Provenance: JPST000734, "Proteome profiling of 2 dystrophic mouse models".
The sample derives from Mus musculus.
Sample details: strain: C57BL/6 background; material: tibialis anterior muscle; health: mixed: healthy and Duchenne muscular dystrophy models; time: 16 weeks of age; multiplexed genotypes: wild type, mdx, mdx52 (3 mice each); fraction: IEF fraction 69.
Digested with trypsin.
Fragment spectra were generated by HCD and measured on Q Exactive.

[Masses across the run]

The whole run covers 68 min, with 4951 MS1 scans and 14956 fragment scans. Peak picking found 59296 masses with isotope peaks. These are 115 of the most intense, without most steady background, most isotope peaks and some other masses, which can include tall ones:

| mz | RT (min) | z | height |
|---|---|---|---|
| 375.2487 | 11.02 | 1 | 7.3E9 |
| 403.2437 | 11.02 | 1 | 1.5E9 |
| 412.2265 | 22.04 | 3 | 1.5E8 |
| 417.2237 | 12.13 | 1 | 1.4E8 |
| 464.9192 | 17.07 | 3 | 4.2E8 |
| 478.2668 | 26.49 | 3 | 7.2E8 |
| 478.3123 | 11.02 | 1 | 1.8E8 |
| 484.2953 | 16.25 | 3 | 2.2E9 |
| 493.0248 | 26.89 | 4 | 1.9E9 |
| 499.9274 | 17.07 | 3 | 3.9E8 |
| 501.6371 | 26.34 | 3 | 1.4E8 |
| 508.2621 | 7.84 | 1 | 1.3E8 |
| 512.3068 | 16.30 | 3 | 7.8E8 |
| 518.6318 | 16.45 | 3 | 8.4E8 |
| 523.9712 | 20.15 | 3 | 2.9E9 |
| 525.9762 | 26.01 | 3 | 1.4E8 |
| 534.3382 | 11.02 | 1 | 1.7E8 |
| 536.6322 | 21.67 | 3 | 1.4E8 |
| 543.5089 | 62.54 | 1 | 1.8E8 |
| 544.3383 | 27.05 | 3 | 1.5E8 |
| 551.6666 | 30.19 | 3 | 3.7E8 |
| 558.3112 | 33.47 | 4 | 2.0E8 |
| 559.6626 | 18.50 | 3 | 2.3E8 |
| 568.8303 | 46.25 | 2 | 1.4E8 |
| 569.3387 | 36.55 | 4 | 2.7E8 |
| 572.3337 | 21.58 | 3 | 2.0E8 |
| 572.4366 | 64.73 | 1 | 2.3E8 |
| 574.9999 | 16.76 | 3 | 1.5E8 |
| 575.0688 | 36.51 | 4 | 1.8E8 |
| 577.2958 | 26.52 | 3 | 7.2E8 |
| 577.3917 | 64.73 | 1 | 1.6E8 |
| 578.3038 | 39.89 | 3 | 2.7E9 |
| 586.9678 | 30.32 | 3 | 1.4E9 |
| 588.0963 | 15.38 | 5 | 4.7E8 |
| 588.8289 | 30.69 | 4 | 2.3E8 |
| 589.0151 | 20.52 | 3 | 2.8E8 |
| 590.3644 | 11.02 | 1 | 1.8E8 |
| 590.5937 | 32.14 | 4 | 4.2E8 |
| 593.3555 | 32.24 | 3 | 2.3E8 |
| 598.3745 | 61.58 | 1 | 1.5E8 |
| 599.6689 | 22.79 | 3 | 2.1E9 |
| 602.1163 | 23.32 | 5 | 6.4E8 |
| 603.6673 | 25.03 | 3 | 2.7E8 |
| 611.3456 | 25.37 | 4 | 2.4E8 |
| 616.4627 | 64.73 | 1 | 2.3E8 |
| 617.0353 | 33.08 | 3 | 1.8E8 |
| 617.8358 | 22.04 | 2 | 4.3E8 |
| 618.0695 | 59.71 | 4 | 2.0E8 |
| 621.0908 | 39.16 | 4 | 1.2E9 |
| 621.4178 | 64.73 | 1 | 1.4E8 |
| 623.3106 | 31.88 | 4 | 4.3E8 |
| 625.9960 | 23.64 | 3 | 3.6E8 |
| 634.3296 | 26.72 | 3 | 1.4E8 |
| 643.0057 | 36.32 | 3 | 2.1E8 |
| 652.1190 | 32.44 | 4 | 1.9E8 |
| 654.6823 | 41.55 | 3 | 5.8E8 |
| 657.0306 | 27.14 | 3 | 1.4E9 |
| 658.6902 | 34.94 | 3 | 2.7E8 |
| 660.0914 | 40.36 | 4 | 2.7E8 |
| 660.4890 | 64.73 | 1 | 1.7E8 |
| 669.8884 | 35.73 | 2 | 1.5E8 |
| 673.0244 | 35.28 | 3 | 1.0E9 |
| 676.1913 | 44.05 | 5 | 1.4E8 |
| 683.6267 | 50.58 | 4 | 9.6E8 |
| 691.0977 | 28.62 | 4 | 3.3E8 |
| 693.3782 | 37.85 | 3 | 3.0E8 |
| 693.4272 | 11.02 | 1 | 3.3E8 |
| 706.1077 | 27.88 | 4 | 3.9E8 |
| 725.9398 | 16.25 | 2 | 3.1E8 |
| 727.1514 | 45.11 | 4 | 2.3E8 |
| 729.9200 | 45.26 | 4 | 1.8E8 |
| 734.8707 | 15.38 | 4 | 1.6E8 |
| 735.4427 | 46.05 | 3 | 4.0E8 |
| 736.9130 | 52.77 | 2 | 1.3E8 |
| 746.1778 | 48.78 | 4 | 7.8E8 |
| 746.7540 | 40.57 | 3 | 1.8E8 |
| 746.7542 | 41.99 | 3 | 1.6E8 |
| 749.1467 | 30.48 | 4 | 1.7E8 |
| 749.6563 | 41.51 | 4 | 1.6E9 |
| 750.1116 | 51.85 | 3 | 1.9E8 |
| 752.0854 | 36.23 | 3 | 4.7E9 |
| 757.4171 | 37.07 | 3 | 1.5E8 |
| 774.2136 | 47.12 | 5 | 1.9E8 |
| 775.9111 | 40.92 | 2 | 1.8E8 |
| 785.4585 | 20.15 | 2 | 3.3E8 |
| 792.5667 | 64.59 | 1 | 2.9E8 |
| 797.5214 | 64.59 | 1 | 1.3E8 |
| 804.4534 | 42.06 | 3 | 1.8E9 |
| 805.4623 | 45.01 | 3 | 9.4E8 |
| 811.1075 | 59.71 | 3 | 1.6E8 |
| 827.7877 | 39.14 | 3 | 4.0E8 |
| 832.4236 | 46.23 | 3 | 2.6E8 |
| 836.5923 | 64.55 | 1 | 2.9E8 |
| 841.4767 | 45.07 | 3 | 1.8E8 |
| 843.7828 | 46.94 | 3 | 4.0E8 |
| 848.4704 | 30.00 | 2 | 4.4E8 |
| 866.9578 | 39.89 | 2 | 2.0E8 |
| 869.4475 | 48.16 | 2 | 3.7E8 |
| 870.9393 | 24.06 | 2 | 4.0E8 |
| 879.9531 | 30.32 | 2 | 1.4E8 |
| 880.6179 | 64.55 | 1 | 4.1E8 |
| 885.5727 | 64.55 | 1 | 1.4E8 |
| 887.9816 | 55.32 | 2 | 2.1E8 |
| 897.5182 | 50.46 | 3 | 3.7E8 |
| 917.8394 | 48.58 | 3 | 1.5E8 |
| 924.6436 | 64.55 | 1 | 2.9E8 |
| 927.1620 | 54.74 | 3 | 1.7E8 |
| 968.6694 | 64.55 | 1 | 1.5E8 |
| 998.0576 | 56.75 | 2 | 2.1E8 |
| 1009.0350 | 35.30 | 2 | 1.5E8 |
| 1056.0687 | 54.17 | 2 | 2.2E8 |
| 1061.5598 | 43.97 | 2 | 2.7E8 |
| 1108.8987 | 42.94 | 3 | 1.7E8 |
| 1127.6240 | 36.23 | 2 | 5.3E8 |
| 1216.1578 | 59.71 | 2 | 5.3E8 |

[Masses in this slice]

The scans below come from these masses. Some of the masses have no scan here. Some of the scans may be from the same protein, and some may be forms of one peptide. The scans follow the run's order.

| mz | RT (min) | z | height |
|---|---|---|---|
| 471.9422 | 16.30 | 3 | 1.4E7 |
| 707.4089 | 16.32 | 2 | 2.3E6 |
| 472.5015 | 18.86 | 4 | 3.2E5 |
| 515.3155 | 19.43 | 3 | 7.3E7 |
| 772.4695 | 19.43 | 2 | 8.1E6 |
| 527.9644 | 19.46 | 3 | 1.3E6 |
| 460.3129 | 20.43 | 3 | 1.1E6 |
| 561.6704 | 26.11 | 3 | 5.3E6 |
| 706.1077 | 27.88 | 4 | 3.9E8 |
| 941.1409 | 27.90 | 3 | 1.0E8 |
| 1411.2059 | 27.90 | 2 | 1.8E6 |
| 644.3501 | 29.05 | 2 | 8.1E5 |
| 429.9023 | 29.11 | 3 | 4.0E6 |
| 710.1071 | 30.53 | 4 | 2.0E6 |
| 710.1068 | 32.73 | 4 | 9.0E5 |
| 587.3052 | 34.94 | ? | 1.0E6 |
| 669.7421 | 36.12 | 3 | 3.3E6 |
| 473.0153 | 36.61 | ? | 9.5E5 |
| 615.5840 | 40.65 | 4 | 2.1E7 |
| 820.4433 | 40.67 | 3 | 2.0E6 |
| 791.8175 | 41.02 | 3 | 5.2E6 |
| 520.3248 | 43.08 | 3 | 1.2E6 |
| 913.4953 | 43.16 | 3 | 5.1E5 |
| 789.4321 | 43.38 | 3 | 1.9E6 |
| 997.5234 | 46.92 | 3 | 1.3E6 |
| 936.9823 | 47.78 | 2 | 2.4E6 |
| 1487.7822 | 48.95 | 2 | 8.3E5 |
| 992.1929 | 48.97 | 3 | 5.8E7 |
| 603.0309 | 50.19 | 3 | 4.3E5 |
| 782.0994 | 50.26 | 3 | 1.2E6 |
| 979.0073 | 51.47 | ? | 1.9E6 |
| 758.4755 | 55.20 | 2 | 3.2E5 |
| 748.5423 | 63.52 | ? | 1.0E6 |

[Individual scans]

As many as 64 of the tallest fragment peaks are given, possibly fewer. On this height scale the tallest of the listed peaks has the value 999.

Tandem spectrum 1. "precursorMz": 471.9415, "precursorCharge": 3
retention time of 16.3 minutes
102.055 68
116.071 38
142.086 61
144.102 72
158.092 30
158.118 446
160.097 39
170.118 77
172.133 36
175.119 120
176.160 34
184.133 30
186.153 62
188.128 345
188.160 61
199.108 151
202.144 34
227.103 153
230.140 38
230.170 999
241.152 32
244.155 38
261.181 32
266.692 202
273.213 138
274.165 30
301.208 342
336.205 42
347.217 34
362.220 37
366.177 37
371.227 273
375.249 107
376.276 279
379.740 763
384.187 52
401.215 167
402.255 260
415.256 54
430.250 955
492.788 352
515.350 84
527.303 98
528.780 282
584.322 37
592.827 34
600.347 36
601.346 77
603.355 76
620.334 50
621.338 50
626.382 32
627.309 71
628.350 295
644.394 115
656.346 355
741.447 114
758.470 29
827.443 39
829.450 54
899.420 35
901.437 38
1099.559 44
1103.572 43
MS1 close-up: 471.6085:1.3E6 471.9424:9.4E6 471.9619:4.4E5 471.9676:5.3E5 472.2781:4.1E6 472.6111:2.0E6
Leading candidate: [TMT6plex]-AEPEPERK[TMT6plex]
Certainty: 99%
Could also be: none found
Source protein: Titin (Ttn, A2ASS6)
Matched peaks: y1 (376.276), y2 2+ (266.692), y4 (758.470), y4 2+ (379.740), y6 2+ (492.788), b1 (301.208), b2 (430.250), b3 (527.303), b4 (656.346), y2-NH3 (515.350), y3-NH3 (644.394), y4-NH3 (741.447), y4-NH3 2+ (371.227), a1 (273.213), a2 (402.255), a4 (628.350), internal-EP-CO (199.108), internal-EP (227.103), imm E (102.055), whole tag (230.170)

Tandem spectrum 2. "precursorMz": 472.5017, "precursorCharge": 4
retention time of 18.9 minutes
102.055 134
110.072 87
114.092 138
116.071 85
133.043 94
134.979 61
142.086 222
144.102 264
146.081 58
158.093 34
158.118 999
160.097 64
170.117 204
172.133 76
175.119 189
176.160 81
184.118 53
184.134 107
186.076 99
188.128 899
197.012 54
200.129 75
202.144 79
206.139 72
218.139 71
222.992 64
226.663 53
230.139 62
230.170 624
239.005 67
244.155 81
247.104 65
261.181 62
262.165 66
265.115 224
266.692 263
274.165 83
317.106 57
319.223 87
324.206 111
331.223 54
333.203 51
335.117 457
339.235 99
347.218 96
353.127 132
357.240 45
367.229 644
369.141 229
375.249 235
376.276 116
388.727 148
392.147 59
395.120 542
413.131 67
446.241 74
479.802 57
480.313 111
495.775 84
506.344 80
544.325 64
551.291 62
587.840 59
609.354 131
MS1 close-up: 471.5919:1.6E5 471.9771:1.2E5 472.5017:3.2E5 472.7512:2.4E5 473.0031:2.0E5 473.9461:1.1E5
Leading candidate: [TMT6plex]-HLEC[Carbamidomethyl]QVDEDRK[TMT6plex]
Certainty: 99%
Could also be: none found
Source protein: Titin (Ttn, A2ASS6)
Matched peaks: y1 (376.276), y2 2+ (266.692), y3 2+ (324.206), y4 2+ (388.727), y5 2+ (446.241), y6 2+ (495.775), b1 (367.229), b1 2+ (184.118), b2 (480.313), b3 (609.354), y7-NH3 2+ (551.291), a1 (339.235), imm E (102.055), imm H (110.072), imm C(cam) (133.043), whole tag (230.170)

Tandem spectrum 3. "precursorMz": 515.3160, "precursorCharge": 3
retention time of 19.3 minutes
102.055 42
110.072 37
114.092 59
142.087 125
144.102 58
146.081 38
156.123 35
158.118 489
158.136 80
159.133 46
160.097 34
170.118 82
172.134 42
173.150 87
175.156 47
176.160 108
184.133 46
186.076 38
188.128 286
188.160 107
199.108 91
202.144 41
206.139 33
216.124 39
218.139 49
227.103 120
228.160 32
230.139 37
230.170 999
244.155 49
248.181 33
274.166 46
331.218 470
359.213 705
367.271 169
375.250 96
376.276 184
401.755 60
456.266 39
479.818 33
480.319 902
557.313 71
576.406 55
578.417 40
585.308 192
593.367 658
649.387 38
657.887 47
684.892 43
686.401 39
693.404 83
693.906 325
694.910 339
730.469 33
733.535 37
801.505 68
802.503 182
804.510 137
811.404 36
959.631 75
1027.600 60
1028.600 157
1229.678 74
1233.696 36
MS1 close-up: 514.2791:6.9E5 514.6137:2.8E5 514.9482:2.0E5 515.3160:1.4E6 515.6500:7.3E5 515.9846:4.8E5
Leading candidate: [TMT6plex]-EPEPEK[TMT6plex]K[TMT6plex]
Certainty: 95%
Could also be: none found
Source protein: Titin (Ttn, A2ASS6)
Matched peaks: y1 (376.276), y2 (733.535), y2 2+ (367.271), y4 (959.631), y4 2+ (480.319), y6 2+ (593.367), b1 (359.213), b2 (456.266), b3 (585.308), b5 (811.404), a1 (331.218), a3 (557.313), imm E (102.055), whole tag (230.170)

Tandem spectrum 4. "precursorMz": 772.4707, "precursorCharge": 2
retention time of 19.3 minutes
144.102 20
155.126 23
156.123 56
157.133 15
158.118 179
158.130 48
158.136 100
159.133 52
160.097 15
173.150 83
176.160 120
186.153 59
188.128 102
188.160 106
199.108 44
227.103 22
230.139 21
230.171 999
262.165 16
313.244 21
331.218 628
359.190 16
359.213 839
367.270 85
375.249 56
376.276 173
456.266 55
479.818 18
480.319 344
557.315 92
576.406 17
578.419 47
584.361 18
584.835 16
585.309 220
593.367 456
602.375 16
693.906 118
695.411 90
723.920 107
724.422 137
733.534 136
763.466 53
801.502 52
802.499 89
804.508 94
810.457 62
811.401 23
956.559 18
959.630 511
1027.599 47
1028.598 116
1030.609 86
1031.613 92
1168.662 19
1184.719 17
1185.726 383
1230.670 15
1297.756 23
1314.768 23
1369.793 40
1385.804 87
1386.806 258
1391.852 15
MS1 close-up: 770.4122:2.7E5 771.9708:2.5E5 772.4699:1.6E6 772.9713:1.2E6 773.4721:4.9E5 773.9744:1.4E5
The same neutral mass as scan 3, at another charge and at about the same time. Recurring here: that scan's b2, b3, b5, y1, y2, y4, y4 2+ and y6 2+.
Leading candidate: [TMT6plex]-EPEPEK[TMT6plex]K[TMT6plex]
Certainty: 90%
Could also be: none found
Source protein: Titin (Ttn, A2ASS6)
Matched peaks: y1 (376.276), y2 (733.534), y4 (959.630), y4 2+ (480.319), y6 (1185.726), y6 2+ (593.367), b1 (359.213), b2 (456.266), b3 (585.309), b5 (811.401), b6 (1168.662), b6 2+ (584.835), y6-H2O 2+ (584.361), a1 (331.218), a3 (557.315), precursor-H2O 2+ (763.466), internal-PE-CO (199.108), internal-PE (227.103), internal-PEPEK[TMT6plex] (810.457), whole tag (230.171)

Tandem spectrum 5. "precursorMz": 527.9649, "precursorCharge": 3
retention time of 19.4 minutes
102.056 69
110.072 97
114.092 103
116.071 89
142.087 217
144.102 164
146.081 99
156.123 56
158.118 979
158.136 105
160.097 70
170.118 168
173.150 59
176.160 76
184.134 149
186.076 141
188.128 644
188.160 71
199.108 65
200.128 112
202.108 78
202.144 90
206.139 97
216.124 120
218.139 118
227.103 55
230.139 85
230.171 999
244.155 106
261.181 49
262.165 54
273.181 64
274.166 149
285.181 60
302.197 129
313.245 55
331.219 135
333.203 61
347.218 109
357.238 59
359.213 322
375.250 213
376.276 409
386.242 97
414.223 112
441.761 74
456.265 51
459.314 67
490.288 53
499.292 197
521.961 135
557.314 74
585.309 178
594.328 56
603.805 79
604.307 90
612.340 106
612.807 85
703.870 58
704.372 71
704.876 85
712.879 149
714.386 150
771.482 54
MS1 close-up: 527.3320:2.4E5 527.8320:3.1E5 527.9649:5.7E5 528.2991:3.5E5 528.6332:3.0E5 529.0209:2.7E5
Compared with scan 4, the neutral mass is about 37.95 Da heavier. The peaks in common include scan 4's b1, b2, b3 and y1. Shifted by that mass, divided by the ion's charge: scan 4's b6 2+ to 603.805, y4 2+ to 499.292, y6 2+ to 612.340.
Leading candidate: [TMT6plex]-EPEPEK[TMT6plex]K[TMT6plex] with a calcium ion in place of two protons (+37.947 Da) (unlocalised)
Certainty: 90%
Could also be: none found
Source protein: Titin (Ttn, A2ASS6)
Matched peaks: y1 (376.276), y4 2+ (499.292), y6 2+ (612.340), b1 (359.213), b2 (456.265), b3 (585.309), b6 2+ (603.805), y3-H2O 2+ (441.761), y4-H2O 2+ (490.288), a1 (331.219), a3 (557.314), precursor-H2O 3+ (521.961), imm E (102.056), whole tag (230.171), b6 2+ isotope (604.307)

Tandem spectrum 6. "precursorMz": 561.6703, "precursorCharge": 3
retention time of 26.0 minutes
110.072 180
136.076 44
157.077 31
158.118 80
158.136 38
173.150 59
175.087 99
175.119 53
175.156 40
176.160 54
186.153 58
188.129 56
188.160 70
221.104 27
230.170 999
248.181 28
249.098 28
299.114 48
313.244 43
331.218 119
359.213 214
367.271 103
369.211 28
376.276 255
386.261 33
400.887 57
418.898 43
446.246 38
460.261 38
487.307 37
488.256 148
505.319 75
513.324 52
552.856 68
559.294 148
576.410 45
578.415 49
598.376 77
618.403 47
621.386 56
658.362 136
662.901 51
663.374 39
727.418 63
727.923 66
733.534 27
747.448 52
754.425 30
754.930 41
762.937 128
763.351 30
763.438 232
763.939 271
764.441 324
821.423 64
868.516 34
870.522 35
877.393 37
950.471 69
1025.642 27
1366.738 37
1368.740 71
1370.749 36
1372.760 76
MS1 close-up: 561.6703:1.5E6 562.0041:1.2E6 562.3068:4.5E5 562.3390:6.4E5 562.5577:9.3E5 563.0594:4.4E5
Leading candidate: [TMT6plex]-EEAVYEK[TMT6plex]K[TMT6plex]
Certainty: 99%
Could also be: none found
Source protein: Titin (Ttn, A2ASS6)
Matched peaks: y1 (376.276), y2 (733.534), y2 2+ (367.271), y4 (1025.642), y4 2+ (513.324), y6 2+ (598.376), y7 2+ (662.901), b1 (359.213), b2 (488.256), b3 (559.294), b4 (658.362), b5 (821.423), b6 (950.471), a1 (331.218), a2 (460.261), imm Y (136.076), whole tag (230.170)

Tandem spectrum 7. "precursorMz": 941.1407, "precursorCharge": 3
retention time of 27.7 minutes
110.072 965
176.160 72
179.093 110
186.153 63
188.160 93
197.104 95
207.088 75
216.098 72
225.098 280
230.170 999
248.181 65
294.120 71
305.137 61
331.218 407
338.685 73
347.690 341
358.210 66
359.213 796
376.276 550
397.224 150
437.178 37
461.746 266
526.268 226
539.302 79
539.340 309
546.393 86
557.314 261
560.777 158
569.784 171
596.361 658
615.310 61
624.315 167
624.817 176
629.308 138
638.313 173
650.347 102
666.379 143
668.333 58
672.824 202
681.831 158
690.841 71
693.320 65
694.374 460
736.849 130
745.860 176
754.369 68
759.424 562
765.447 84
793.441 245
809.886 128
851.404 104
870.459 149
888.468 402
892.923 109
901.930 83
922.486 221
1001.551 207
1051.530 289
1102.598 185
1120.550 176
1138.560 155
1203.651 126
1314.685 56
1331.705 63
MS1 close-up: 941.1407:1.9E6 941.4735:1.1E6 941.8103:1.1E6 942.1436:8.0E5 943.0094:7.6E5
Leading candidate: [TMT6plex]-EPTHVEESHSQQTTLEYGYK[TMT6plex]
Certainty: 99%
Could also be: none found
Source protein: Titin (Ttn, A2ASS6)
Matched peaks: y1 (376.276), y2 (539.340), y3 (596.361), y4 (759.424), y5 (888.468), y6 (1001.551), y7 (1102.598), y8 (1203.651), y9 (1331.705), b1 (359.213), b3 (557.314), b4 (694.374), b4 2+ (347.690), b5 (793.441), b5 2+ (397.224), b6 (922.486), b6 2+ (461.746), b7 (1051.530), b7 2+ (526.268), b8 (1138.560), b8 2+ (569.784), b9 2+ (638.313), b10 2+ (681.831), b11 2+ (745.860), b12 2+ (809.886), y5-H2O (870.459), y9-NH3 (1314.685), b3-H2O (539.302), b4-H2O 2+ (338.685), b8-H2O (1120.550), b8-H2O 2+ (560.777), b9-H2O 2+ (629.308), b10-H2O 2+ (672.824), b11-H2O 2+ (736.849), b13-H2O 2+ (851.404), b14-H2O 2+ (901.930), a1 (331.218), a4 (666.379), a5 (765.447), internal-SH-CO (197.104), internal-SH-H2O (207.088), internal-SQ (216.098), internal-SH (225.098), internal-PTHVEE (693.320), imm H (110.072), whole tag (230.170)

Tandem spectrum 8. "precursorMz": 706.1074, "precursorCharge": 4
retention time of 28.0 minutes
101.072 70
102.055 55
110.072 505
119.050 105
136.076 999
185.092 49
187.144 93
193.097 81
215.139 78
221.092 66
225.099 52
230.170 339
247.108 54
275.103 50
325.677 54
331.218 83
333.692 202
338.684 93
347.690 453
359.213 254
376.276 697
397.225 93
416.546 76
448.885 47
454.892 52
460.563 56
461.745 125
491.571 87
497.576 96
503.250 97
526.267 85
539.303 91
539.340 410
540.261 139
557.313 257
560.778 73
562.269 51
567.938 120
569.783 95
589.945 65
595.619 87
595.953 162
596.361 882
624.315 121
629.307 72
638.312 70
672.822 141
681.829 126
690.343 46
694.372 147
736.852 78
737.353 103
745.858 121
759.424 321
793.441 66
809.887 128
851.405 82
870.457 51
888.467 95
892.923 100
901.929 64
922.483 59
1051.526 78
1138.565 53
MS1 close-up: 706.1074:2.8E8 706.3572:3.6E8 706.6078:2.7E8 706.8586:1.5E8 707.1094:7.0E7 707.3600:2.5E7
Same neutral mass as scan 7, in a different charge state and at about the same time. Recurring here: scan 7's b10 2+, b11 2+, b12 2+, y1, y2, y3, y4 and y5.
Leading candidate: [TMT6plex]-EPTHVEESHSQQTTLEYGYK[TMT6plex]
Certainty: 99%
Could also be: none found
Source protein: Titin (Ttn, A2ASS6)
Matched peaks: y1 (376.276), y2 (539.340), y3 (596.361), y4 (759.424), y5 (888.467), b1 (359.213), b3 (557.313), b4 (694.372), b4 2+ (347.690), b5 (793.441), b5 2+ (397.225), b6 (922.483), b6 2+ (461.745), b7 (1051.526), b7 2+ (526.267), b8 (1138.565), b8 2+ (569.783), b9 2+ (638.312), b10 2+ (681.829), b10 3+ (454.892), b11 2+ (745.858), b11 3+ (497.576), b12 2+ (809.887), b12 3+ (540.261), y5-H2O (870.457), b3-H2O (539.303), b4-H2O 2+ (338.684), b8-H2O 2+ (560.778), b9-H2O 2+ (629.307), b10-H2O 2+ (672.822), b11-H2O 2+ (736.852), b13-H2O 2+ (851.405), b14-H2O 2+ (901.929), a1 (331.218), internal-TL-CO (187.144), internal-YG-CO (193.097), internal-TL (215.139), internal-YG (221.092), internal-SH (225.099), imm Q (101.072), imm E (102.055), imm H (110.072), imm Y (136.076), whole tag (230.170), b11-H2O 2+ isotope (737.353)

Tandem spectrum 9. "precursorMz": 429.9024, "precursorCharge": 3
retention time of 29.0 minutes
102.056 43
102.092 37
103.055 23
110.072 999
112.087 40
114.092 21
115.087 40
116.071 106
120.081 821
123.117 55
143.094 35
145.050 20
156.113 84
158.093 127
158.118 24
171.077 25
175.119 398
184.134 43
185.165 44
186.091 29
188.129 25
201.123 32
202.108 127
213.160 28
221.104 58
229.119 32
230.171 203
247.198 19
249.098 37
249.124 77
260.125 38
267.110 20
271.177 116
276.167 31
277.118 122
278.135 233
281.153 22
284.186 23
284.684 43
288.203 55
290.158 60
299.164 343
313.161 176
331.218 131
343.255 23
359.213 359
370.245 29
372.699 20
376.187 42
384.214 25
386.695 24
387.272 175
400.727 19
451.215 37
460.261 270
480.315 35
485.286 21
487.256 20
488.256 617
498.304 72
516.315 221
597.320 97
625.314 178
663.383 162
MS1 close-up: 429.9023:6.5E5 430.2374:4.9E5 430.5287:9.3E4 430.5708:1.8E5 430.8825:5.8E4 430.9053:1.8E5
Leading candidate: [TMT6plex]-EEHFEVLR
Certainty: 99%
Could also be: none found
Source protein: Titin (Ttn, A2ASS6)
Matched peaks: y1 (175.119), y2 (288.203), y3 (387.272), y4 (516.315), y5 (663.383), y6 2+ (400.727), b1 (359.213), b2 (488.256), b3 (625.314), b3 2+ (313.161), b4 2+ (386.695), b5 2+ (451.215), y1-NH3 (158.093), y2-NH3 (271.177), y3-NH3 (370.245), y4-H2O (498.304), a1 (331.218), a2 (460.261), a3 (597.320), internal-VL-CO (185.165), internal-EV-CO (201.123), internal-VL (213.160), internal-EV (229.119), internal-EH-H2O (249.098), internal-FE-CO (249.124), internal-EH (267.110), internal-FE (277.118), internal-FEV (376.187), imm E (102.056), imm H (110.072), imm R-NH3 (112.087), imm F (120.081), whole tag (230.171)

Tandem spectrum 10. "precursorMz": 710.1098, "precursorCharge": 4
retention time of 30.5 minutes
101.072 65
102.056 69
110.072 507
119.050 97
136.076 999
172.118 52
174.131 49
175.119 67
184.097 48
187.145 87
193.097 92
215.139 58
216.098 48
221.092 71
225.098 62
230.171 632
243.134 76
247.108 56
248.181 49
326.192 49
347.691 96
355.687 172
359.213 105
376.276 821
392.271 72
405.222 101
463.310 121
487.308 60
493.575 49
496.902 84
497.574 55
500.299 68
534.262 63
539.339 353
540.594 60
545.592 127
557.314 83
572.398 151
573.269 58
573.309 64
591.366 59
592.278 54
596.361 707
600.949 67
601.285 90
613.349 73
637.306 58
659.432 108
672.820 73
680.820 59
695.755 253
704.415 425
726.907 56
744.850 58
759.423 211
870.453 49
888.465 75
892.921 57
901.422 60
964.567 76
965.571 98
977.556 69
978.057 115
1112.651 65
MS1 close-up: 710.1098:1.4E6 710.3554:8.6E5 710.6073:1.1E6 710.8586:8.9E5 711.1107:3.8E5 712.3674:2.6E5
Leading candidate: none found

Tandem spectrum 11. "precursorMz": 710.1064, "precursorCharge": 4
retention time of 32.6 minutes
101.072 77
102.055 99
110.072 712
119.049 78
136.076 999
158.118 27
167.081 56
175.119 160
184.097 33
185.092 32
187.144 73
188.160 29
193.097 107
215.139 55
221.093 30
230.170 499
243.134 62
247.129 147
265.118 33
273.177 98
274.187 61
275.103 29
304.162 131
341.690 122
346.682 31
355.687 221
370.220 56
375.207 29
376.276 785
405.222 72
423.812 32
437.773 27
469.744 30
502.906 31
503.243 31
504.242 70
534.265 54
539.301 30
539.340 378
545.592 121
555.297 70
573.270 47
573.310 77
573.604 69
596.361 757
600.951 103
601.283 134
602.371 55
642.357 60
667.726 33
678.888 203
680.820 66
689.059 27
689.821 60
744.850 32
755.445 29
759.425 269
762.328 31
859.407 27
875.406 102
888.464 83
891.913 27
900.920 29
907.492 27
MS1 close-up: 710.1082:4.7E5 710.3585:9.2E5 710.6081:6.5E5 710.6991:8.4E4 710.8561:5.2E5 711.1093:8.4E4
Against scan 8, the neutral mass is about 16.00 Da heavier. Shared peaks include scan 8's y1, y2, y3, y4 and y5. Moved by the same mass, divided by the ion's charge: that scan's b3 to 573.310, b4 2+ to 355.687, b5 2+ to 405.222, b6 2+ to 469.744, b7 2+ to 534.265.
Leading candidate: [TMT6plex]-EP[Oxidation]THVEESHSQQTTLEYGYK[TMT6plex]
Certainty: 60%
Could also be: none found
Source protein: Titin (Ttn, A2ASS6), if the peptide is right
Matched peaks: y1 (376.276), y2 (539.340), y3 (596.361), y4 (759.425), y5 (888.464), b3 (573.310), b4 2+ (355.687), b5 2+ (405.222), b6 2+ (469.744), b7 2+ (534.265), b10 2+ (689.821), b11 3+ (502.906), b12 3+ (545.592), b3-H2O (555.297), b4-H2O 2+ (346.682), b10-H2O 2+ (680.820), b11-H2O 2+ (744.850), b13-H2O 2+ (859.407), internal-TL-CO (187.144), internal-YG-CO (193.097), internal-TL (215.139), internal-YG (221.093), internal-LE (243.134), imm Q (101.072), imm E (102.055), imm H (110.072), imm Y (136.076), whole tag (230.170), b11 3+ isotope (503.243)

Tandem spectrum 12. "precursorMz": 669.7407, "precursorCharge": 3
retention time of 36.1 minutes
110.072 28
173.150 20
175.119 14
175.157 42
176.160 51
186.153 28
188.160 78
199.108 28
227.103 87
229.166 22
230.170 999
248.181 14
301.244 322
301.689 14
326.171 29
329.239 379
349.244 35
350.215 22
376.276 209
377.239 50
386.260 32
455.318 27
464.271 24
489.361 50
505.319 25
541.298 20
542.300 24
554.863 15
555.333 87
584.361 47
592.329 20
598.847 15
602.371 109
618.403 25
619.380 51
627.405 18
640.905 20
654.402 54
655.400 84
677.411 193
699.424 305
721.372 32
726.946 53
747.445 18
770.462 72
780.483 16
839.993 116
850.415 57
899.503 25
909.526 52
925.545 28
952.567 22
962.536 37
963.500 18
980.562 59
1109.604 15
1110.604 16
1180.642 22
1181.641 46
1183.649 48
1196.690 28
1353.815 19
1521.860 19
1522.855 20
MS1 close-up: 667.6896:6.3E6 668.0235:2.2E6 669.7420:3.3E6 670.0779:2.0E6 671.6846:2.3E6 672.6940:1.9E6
Leading candidate: [TMT6plex]-VPEVPK[TMT6plex]EAPPEK[TMT6plex]
Certainty: 99%
Could also be: none found
Source protein: Titin (Ttn, A2ASS6)
Matched peaks: y1 (376.276), y2 (505.319), y3 (602.371), y3 2+ (301.689), y4 (699.424), y4 2+ (350.215), y5 (770.462), y6 (899.503), y8 (1353.815), y8 2+ (677.411), y9 2+ (726.946), y11 2+ (839.993), b1 (329.239), b3 (555.333), b4 (654.402), b6 2+ (554.863), b7 2+ (619.380), y3-H2O (584.361), a1 (301.244), internal-PE-CO (199.108), internal-PE (227.103), internal-PEV (326.171), internal-PK[TMT6plex] (455.318), internal-PK[TMT6plex]EA (655.400), internal-PEVPK[TMT6plex] (780.483), internal-PEVPK[TMT6plex]E (909.526), whole tag (230.170)
Probably mixed in: [TMT6plex]-FSQEEIK[TMT6plex] [z=2] - b2 (464.271), y2 (489.361), b3 (592.329), y3 (618.403), b4 (721.372), y4 (747.445), b5 (850.415), y6 (962.536), b6 (963.500)

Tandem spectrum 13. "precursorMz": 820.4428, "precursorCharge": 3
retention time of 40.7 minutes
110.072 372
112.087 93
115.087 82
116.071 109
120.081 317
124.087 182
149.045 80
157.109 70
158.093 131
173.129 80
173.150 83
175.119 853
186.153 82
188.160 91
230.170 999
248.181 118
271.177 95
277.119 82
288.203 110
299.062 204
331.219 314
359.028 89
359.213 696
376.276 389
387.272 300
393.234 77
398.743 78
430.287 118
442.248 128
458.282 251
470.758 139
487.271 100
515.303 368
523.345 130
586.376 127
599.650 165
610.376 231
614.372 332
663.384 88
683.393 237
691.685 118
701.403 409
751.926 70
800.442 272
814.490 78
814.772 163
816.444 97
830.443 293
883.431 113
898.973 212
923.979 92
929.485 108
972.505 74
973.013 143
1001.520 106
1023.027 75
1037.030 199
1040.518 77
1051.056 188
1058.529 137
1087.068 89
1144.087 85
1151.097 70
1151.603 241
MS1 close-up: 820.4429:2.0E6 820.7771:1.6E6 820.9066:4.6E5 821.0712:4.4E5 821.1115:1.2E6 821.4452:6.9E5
Against scan 9, the neutral mass is about 1171.62 Da heavier. Shared peaks include scan 9's b1, y1, y2, y3 and y5. Shifted by that mass, divided by the ion's charge: that scan's b3 2+ to 898.973 (b15 2+ here), b4 2+ to 972.505 (b16 2+ here), b5 2+ to 1037.030 (b17 2+ here).
Leading candidate: [TMT6plex]-EVGVSISGSTVREEHFEVLR
Certainty: 99%
Could also be: none found
Source protein: Titin (Ttn, A2ASS6)
Matched peaks: y1 (175.119), y2 (288.203), y3 (387.272), y5 (663.384), y6 (800.442), y7 (929.485), y8 (1058.529), y17 2+ (973.013), y18 2+ (1001.520), y19 2+ (1051.056), b1 (359.213), b2 (458.282), b3 (515.303), b4 (614.372), b5 (701.403), b6 (814.490), b14 2+ (830.443), b15 2+ (898.973), b16 2+ (972.505), b17 2+ (1037.030), y1-H2O (157.109), y1-NH3 (158.093), y2-NH3 (271.177), y8-H2O (1040.518), b5-H2O (683.393), a1 (331.219), a2 (430.287), a4 (586.376), precursor-NH3 3+ (814.772), internal-FE (277.119), imm H (110.072), imm R-NH3 (112.087), imm F (120.081), whole tag (230.170)

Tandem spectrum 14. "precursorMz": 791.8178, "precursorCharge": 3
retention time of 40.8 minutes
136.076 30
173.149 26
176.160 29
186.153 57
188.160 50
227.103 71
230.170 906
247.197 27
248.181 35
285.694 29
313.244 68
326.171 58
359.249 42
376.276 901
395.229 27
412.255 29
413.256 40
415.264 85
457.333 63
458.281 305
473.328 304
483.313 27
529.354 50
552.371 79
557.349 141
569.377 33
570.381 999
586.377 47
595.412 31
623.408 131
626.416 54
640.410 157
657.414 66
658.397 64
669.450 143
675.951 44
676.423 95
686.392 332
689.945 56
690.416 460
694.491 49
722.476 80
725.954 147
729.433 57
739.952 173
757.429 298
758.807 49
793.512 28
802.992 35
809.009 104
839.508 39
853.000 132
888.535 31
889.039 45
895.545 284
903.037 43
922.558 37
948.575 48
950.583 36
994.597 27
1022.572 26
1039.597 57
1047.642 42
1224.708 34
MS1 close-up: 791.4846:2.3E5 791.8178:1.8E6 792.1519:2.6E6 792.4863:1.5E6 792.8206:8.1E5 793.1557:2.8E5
Leading candidate: [TMT6plex]-K[Succinyl]VEAPPAK[TMT6plex]VPEVPPK[TMT6plex]
Certainty: 90%
Could also be: none found
Source protein: a variant or close relative of Titin (Ttn, A2ASS6)
Matched peaks: y1 (376.276), y2 (473.328), y3 (570.381), y3 2+ (285.694), y4 (669.450), y6 (895.545), y11 2+ (809.009), b1 (458.281), b2 (557.349), b3 (686.392), b4 (757.429), b7 (1022.572), b8 2+ (690.416), b9 2+ (739.952), b11 2+ (853.000), y1-NH3 (359.249), y3-H2O (552.371), a2 (529.354), a3 (658.397), a4 (729.433), internal-PE (227.103), internal-VPE (326.171), internal-K[TMT6plex]V (457.333), internal-PPAK[TMT6plex] (623.408), internal-PPAK[TMT6plex]V (722.476), whole tag (230.170)

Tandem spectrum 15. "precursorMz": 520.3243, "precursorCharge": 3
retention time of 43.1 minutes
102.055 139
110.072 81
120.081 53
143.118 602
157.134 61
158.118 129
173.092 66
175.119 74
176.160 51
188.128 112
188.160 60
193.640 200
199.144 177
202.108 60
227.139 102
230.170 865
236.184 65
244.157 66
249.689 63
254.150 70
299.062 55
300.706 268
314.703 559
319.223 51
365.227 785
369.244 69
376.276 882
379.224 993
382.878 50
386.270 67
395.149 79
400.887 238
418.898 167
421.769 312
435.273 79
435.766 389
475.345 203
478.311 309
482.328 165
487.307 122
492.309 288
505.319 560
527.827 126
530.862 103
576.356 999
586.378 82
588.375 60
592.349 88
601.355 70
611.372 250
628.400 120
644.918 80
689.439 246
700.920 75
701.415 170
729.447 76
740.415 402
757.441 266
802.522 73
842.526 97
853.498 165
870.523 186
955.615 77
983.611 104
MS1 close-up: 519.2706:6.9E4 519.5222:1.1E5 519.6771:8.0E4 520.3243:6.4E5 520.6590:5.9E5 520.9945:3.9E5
Leading candidate: [TMT6plex]-RIEELLAEK[TMT6plex]
Certainty: 99%
Could also be: none found
Source protein: NEDD8-activating enzyme E1 catalytic subunit (Uba3, Q8C878)
Matched peaks: y1 (376.276), y2 (505.319), y3 (576.356), y4 (689.439), y5 (802.522), b1 (386.270), b1 2+ (193.640), b3 (628.400), b3 2+ (314.703), b4 (757.441), b4 2+ (379.224), b5 (870.523), b5 2+ (435.766), b6 (983.611), b6 2+ (492.309), b7 2+ (527.827), b8 2+ (592.349), y2-H2O (487.307), y2-H2O 2+ (244.157), b2-NH3 (482.328), b3-NH3 (611.372), b4-NH3 (740.415), b5-NH3 (853.498), a4 (729.447), a5 (842.526), a6 (955.615), imm E (102.055), whole tag (230.170)

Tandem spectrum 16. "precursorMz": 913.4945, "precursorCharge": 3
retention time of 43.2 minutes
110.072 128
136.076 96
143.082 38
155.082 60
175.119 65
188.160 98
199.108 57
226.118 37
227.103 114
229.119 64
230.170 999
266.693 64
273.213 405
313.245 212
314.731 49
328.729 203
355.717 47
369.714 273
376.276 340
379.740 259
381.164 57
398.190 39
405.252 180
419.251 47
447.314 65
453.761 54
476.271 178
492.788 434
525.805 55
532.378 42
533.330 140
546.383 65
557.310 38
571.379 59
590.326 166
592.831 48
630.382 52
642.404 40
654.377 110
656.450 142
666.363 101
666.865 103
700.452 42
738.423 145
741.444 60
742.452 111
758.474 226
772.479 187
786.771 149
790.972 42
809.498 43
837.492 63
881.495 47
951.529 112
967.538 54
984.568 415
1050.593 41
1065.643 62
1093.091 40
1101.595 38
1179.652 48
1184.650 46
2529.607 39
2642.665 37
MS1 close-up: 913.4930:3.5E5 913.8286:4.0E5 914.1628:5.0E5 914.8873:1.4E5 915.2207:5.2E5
Compared with scan 1, the neutral mass is about 1324.66 Da heavier. Shared peaks include that scan's y1, y2 2+, y4, y4 2+ and y6 2+.
Leading candidate: [TMT6plex]-C[Trioxidation]K[TMT6plex]VNVEVEFAEPEPERK[TMT6plex]
Certainty: 90%
Could also be: none found
Source protein: Titin (Ttn, A2ASS6)
Matched peaks: y1 (376.276), y2 (532.378), y2 2+ (266.693), y4 (758.474), y4 2+ (379.740), y6 (984.568), y6 2+ (492.788), y7 2+ (557.310), y8 (1184.650), y8 2+ (592.831), y9 2+ (666.363), y16 3+ (786.771), b1 (381.164), b2 (738.423), b2 2+ (369.714), b3 (837.492), b3 2+ (419.251), b4 (951.529), b4 2+ (476.271), b5 2+ (525.805), b6 (1179.652), b6 2+ (590.326), y4-NH3 (741.444), y6-NH3 (967.538), a3 (809.498), internal-EP-CO (199.108), internal-EP (227.103), internal-VE (229.119), internal-K[TMT6plex]VN (571.379), whole tag (230.170), y9 2+ isotope (666.865)

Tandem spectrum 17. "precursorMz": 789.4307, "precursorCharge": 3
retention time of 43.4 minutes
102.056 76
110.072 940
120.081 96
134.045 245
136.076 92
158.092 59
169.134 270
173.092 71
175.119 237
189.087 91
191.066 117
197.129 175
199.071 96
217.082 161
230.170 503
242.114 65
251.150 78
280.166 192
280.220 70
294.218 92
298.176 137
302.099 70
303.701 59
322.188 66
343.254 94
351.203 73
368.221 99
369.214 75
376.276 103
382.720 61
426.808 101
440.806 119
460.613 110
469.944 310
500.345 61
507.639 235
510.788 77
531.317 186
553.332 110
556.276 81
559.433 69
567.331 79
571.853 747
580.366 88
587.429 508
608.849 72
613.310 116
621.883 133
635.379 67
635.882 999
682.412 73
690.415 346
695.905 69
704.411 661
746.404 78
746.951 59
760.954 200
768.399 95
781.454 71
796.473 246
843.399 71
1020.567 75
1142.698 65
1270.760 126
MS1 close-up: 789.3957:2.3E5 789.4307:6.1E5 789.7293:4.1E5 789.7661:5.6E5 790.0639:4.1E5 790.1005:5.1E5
Leading candidate: [TMT6plex]-K[TMT6plex]PPVFDQHLAPVTASEGD
Certainty: 99%
Could also be: none found
Source protein: Titin (Ttn, A2ASS6)
Matched peaks: y1 (134.045), y2 (191.066), b1 (587.429), b1 2+ (294.218), b4 2+ (440.806), b6 (1142.698), b6 2+ (571.853), b7 (1270.760), b7 2+ (635.882), b8 2+ (704.411), b9 2+ (760.954), b10 2+ (796.473), y3-H2O (302.099), b8-NH3 2+ (695.905), a1 (559.433), internal-PV-CO (169.134), internal-TA (173.092), internal-SE-CO (189.087), internal-PV (197.129), internal-SE-H2O (199.071), internal-SE (217.082), internal-HL (251.150), internal-PVT-H2O (280.166), internal-PVT (298.176), internal-HLA (322.188), internal-APVT (369.214), internal-PPVFD (556.276), imm E (102.056), imm H (110.072), imm F (120.081), whole tag (230.170)

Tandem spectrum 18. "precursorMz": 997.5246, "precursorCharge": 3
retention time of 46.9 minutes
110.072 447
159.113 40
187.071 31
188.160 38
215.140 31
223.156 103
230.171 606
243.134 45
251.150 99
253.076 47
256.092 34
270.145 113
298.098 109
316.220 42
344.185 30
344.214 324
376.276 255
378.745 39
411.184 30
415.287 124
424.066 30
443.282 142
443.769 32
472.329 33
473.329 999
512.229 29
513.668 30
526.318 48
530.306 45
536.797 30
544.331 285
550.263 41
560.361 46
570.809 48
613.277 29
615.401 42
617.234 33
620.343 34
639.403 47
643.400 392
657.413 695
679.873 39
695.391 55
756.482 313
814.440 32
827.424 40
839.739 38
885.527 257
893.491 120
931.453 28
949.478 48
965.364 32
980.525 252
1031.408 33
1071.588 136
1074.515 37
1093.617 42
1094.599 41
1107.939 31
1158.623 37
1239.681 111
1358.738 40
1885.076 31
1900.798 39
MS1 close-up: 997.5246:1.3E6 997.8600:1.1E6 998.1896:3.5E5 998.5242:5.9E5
Leading candidate: unassigned

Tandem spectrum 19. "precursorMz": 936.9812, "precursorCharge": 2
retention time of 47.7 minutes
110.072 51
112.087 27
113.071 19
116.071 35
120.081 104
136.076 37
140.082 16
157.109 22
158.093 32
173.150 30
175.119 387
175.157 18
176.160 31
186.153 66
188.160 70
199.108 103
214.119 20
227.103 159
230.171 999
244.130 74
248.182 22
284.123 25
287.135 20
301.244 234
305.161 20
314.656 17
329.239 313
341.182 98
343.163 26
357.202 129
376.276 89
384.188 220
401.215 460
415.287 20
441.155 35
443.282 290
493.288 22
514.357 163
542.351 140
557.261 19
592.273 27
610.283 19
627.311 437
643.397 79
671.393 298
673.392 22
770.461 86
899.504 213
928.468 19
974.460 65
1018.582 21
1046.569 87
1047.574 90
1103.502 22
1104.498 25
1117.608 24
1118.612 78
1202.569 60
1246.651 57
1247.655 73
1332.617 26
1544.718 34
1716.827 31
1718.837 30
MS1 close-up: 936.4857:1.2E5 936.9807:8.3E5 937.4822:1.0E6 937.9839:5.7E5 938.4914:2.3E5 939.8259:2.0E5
Leading candidate: [TMT6plex]-VNVEVEFAEPEPER
Certainty: 99%
Could also be: none found
Source protein: Titin (Ttn, A2ASS6)
Matched peaks: y1 (175.119), y3 (401.215), y5 (627.311), y8 (974.460), y9 (1103.502), y10 (1202.569), y13 (1544.718), b1 (329.239), b2 (443.282), b3 (542.351), b4 (671.393), b5 (770.461), b6 (899.504), b7 (1046.569), b8 (1117.608), b9 (1246.651), y1-H2O (157.109), y1-NH3 (158.093), y2-NH3 (287.135), y3-NH3 (384.188), y5-NH3 (610.283), a1 (301.244), a2 (415.287), a3 (514.357), a4 (643.397), a7 (1018.582), precursor-NH3 2+ (928.468), internal-EP-CO (199.108), internal-NV (214.119), internal-EP (227.103), internal-NVE (343.163), imm R-NH3 (112.087), imm F (120.081), whole tag (230.171), b7 isotope (1047.574), y9 isotope (1104.498), b9 isotope (1247.655)

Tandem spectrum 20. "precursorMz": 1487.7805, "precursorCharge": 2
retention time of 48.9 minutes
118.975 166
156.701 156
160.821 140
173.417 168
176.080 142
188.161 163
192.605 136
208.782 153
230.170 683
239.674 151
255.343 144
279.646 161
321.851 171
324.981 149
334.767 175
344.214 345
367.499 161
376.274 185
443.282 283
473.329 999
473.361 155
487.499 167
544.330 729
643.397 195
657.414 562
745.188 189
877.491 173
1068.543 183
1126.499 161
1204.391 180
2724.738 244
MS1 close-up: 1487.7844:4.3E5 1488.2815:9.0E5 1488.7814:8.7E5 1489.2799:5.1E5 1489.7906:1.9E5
Leading candidate: [TMT6plex]-NVTVIEGESVTLEC[Carbamidomethyl]HISGYPSPK[TMT6plex]
Certainty: 90%
Could also be: none found
Source protein: Titin (Ttn, A2ASS6)
Matched peaks: y1 (376.274), y2 (473.329), y4 (657.414), y6 (877.491), b1 (344.214), b2 (443.282), b3 (544.330), b4 (643.397), whole tag (230.170)

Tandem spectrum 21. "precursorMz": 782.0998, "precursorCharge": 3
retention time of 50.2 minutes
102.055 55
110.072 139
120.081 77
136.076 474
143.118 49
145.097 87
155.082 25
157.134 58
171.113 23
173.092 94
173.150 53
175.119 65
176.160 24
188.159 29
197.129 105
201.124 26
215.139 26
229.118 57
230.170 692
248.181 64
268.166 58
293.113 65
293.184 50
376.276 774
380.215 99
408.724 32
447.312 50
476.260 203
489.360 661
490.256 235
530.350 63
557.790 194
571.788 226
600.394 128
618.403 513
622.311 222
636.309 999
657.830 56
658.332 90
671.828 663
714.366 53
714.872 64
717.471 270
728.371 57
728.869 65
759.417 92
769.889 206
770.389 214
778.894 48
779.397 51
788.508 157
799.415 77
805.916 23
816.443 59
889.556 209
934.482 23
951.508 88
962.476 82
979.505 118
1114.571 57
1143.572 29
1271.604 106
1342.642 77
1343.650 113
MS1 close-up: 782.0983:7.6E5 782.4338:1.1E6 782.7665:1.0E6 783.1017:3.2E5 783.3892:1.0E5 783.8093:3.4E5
Leading candidate: [TMT6plex]-RTE[Methyl]EGYYEAITAVELK[TMT6plex]
Certainty: 40%
Could also be: [TMT6plex]-RTEE[Methyl]GYYEAITAVELK[TMT6plex], 40%
Source protein: Titin (Ttn, A2ASS6)
Matched peaks (first sequence): y1 (376.276), y2 (489.360), y3 (618.403), y4 (717.471), y5 (788.508), y6 (889.556), b4 (759.417), b4 2+ (380.215), b5 (816.443), b5 2+ (408.724), b6 (979.505), b6 2+ (490.256), b7 2+ (571.788), b8 (1271.604), b8 2+ (636.309), b9 (1342.642), b9 2+ (671.828), b10 2+ (728.371), b11 2+ (778.894), y3-H2O (600.394), b5-NH3 (799.415), b6-NH3 (962.476), b11-H2O 2+ (769.889), a6 (951.508), internal-AV-CO (143.118), internal-TA-CO (145.097), internal-TA-H2O (155.082), internal-AV (171.113), internal-TA (173.092), internal-IT-H2O (197.129), internal-VE-CO (201.124), internal-IT (215.139), internal-VE (229.118), internal-YE (293.113), imm E (102.055), imm Y (136.076), whole tag (230.170), b10 2+ isotope (728.869), b11-H2O 2+ isotope (770.389), b11 2+ isotope (779.397), b9 isotope (1343.650)

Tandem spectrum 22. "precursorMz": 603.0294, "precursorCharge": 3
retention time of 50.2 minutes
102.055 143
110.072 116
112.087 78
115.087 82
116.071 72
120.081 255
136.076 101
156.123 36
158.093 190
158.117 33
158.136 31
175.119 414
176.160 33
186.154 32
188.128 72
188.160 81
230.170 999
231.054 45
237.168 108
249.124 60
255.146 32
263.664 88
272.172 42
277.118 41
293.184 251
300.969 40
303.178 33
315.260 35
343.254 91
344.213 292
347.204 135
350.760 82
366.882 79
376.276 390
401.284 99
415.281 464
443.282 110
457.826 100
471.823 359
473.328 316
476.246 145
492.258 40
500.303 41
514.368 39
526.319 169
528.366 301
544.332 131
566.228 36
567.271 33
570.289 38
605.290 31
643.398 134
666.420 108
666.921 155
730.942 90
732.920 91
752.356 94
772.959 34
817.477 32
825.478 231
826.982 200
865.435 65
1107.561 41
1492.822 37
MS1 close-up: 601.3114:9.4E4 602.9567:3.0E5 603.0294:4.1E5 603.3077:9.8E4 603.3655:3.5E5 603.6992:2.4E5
Leading candidate: [TMT6plex]-LK[TMT6plex]ELIFEETAR
Certainty: 99%
Could also be: none found
Source protein: Mitogen-activated protein kinase 1 (Mapk1, P63085)
Matched peaks: y1 (175.119), y3 (347.204), y4 (476.246), y5 (605.290), y6 (752.356), y7 (865.435), y9 (1107.561), y10 2+ (732.920), b1 (343.254), b2 2+ (350.760), b3 2+ (415.281), b4 2+ (471.823), b5 2+ (528.366), b7 2+ (666.420), b8 2+ (730.942), y1-NH3 (158.093), b9-NH3 2+ (772.959), a1 (315.260), imm E (102.055), imm R-NH3 (112.087), imm F (120.081), whole tag (230.170), b7 2+ isotope (666.921)

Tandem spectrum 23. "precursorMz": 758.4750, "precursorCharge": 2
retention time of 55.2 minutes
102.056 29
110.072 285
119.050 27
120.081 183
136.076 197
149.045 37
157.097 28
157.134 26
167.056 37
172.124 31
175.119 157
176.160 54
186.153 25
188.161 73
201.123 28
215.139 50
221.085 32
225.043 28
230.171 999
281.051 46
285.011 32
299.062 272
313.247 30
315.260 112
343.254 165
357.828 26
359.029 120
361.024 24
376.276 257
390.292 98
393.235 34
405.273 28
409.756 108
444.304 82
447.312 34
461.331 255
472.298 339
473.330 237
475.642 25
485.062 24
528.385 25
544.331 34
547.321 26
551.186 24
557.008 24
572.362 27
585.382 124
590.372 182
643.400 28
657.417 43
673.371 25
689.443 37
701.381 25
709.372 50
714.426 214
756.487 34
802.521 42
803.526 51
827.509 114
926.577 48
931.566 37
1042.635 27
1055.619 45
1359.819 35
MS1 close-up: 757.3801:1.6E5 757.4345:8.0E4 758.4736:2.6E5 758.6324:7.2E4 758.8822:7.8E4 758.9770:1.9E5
Leading candidate: no peptide assigned

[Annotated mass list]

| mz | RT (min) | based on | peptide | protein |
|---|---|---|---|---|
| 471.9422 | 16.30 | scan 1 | [TMT6plex]-AEPEPERK[TMT6plex] | Ttn |
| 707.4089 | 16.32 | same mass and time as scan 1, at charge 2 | [TMT6plex]-AEPEPERK[TMT6plex] | Ttn |
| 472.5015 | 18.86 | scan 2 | [TMT6plex]-HLEC[Carbamidomethyl]QVDEDRK[TMT6plex] | Ttn |
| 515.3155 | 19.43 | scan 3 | [TMT6plex]-EPEPEK[TMT6plex]K[TMT6plex] | Ttn |
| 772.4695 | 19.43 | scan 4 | [TMT6plex]-EPEPEK[TMT6plex]K[TMT6plex] | Ttn |
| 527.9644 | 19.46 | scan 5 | [TMT6plex]-EPEPEK[TMT6plex]K[TMT6plex], carrying a calcium ion in place of two protons (+37.947 Da) at an undetermined site | Ttn |
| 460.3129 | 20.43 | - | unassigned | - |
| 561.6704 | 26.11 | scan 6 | [TMT6plex]-EEAVYEK[TMT6plex]K[TMT6plex] | Ttn |
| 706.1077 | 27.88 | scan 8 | [TMT6plex]-EPTHVEESHSQQTTLEYGYK[TMT6plex] | Ttn |
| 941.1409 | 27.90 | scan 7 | [TMT6plex]-EPTHVEESHSQQTTLEYGYK[TMT6plex] | Ttn |
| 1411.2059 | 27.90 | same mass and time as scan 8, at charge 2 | [TMT6plex]-EPTHVEESHSQQTTLEYGYK[TMT6plex] | Ttn |
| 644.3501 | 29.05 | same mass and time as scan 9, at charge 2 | [TMT6plex]-EEHFEVLR | Ttn |
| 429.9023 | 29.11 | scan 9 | [TMT6plex]-EEHFEVLR | Ttn |
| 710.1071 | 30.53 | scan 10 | unassigned | - |
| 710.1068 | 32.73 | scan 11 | [TMT6plex]-EP[Oxidation]THVEESHSQQTTLEYGYK[TMT6plex] (uncertain) | Ttn, if the peptide is right |
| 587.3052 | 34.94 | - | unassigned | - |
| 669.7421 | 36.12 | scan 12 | [TMT6plex]-VPEVPK[TMT6plex]EAPPEK[TMT6plex] | Ttn |
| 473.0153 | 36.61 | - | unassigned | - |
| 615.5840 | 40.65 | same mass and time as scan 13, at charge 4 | [TMT6plex]-EVGVSISGSTVREEHFEVLR | Ttn |
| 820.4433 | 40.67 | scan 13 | [TMT6plex]-EVGVSISGSTVREEHFEVLR | Ttn |
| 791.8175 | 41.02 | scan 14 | [TMT6plex]-K[Succinyl]VEAPPAK[TMT6plex]VPEVPPK[TMT6plex] | a variant or close relative of Ttn |
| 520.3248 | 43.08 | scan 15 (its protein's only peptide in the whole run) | [TMT6plex]-RIEELLAEK[TMT6plex] | Uba3 (rests on one peptide) |
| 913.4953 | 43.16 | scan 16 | [TMT6plex]-C[Trioxidation]K[TMT6plex]VNVEVEFAEPEPERK[TMT6plex] | Ttn |
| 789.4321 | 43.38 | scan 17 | [TMT6plex]-K[TMT6plex]PPVFDQHLAPVTASEGD | Ttn |
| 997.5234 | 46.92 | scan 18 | unassigned | - |
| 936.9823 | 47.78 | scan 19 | [TMT6plex]-VNVEVEFAEPEPER | Ttn |
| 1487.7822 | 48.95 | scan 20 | [TMT6plex]-NVTVIEGESVTLEC[Carbamidomethyl]HISGYPSPK[TMT6plex] | Ttn |
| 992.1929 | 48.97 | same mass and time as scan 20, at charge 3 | [TMT6plex]-NVTVIEGESVTLEC[Carbamidomethyl]HISGYPSPK[TMT6plex] | Ttn |
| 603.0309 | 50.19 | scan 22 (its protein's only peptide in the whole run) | [TMT6plex]-LK[TMT6plex]ELIFEETAR | Mapk1 (rests on one peptide) |
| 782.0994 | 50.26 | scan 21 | [TMT6plex]-RTE[Methyl]EGYYEAITAVELK[TMT6plex] (site uncertain) | Ttn |
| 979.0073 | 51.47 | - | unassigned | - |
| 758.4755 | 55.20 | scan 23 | unassigned | - |
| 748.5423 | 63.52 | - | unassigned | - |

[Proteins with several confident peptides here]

- Scans 1, 2, 3, 4, 5, 6, 7, 8, 9, 12, 13, 14, 16, 17, 19, 20 and 21: 14 peptides of Titin (Ttn, A2ASS6) or of its close relatives. Scan 11 may belong here too.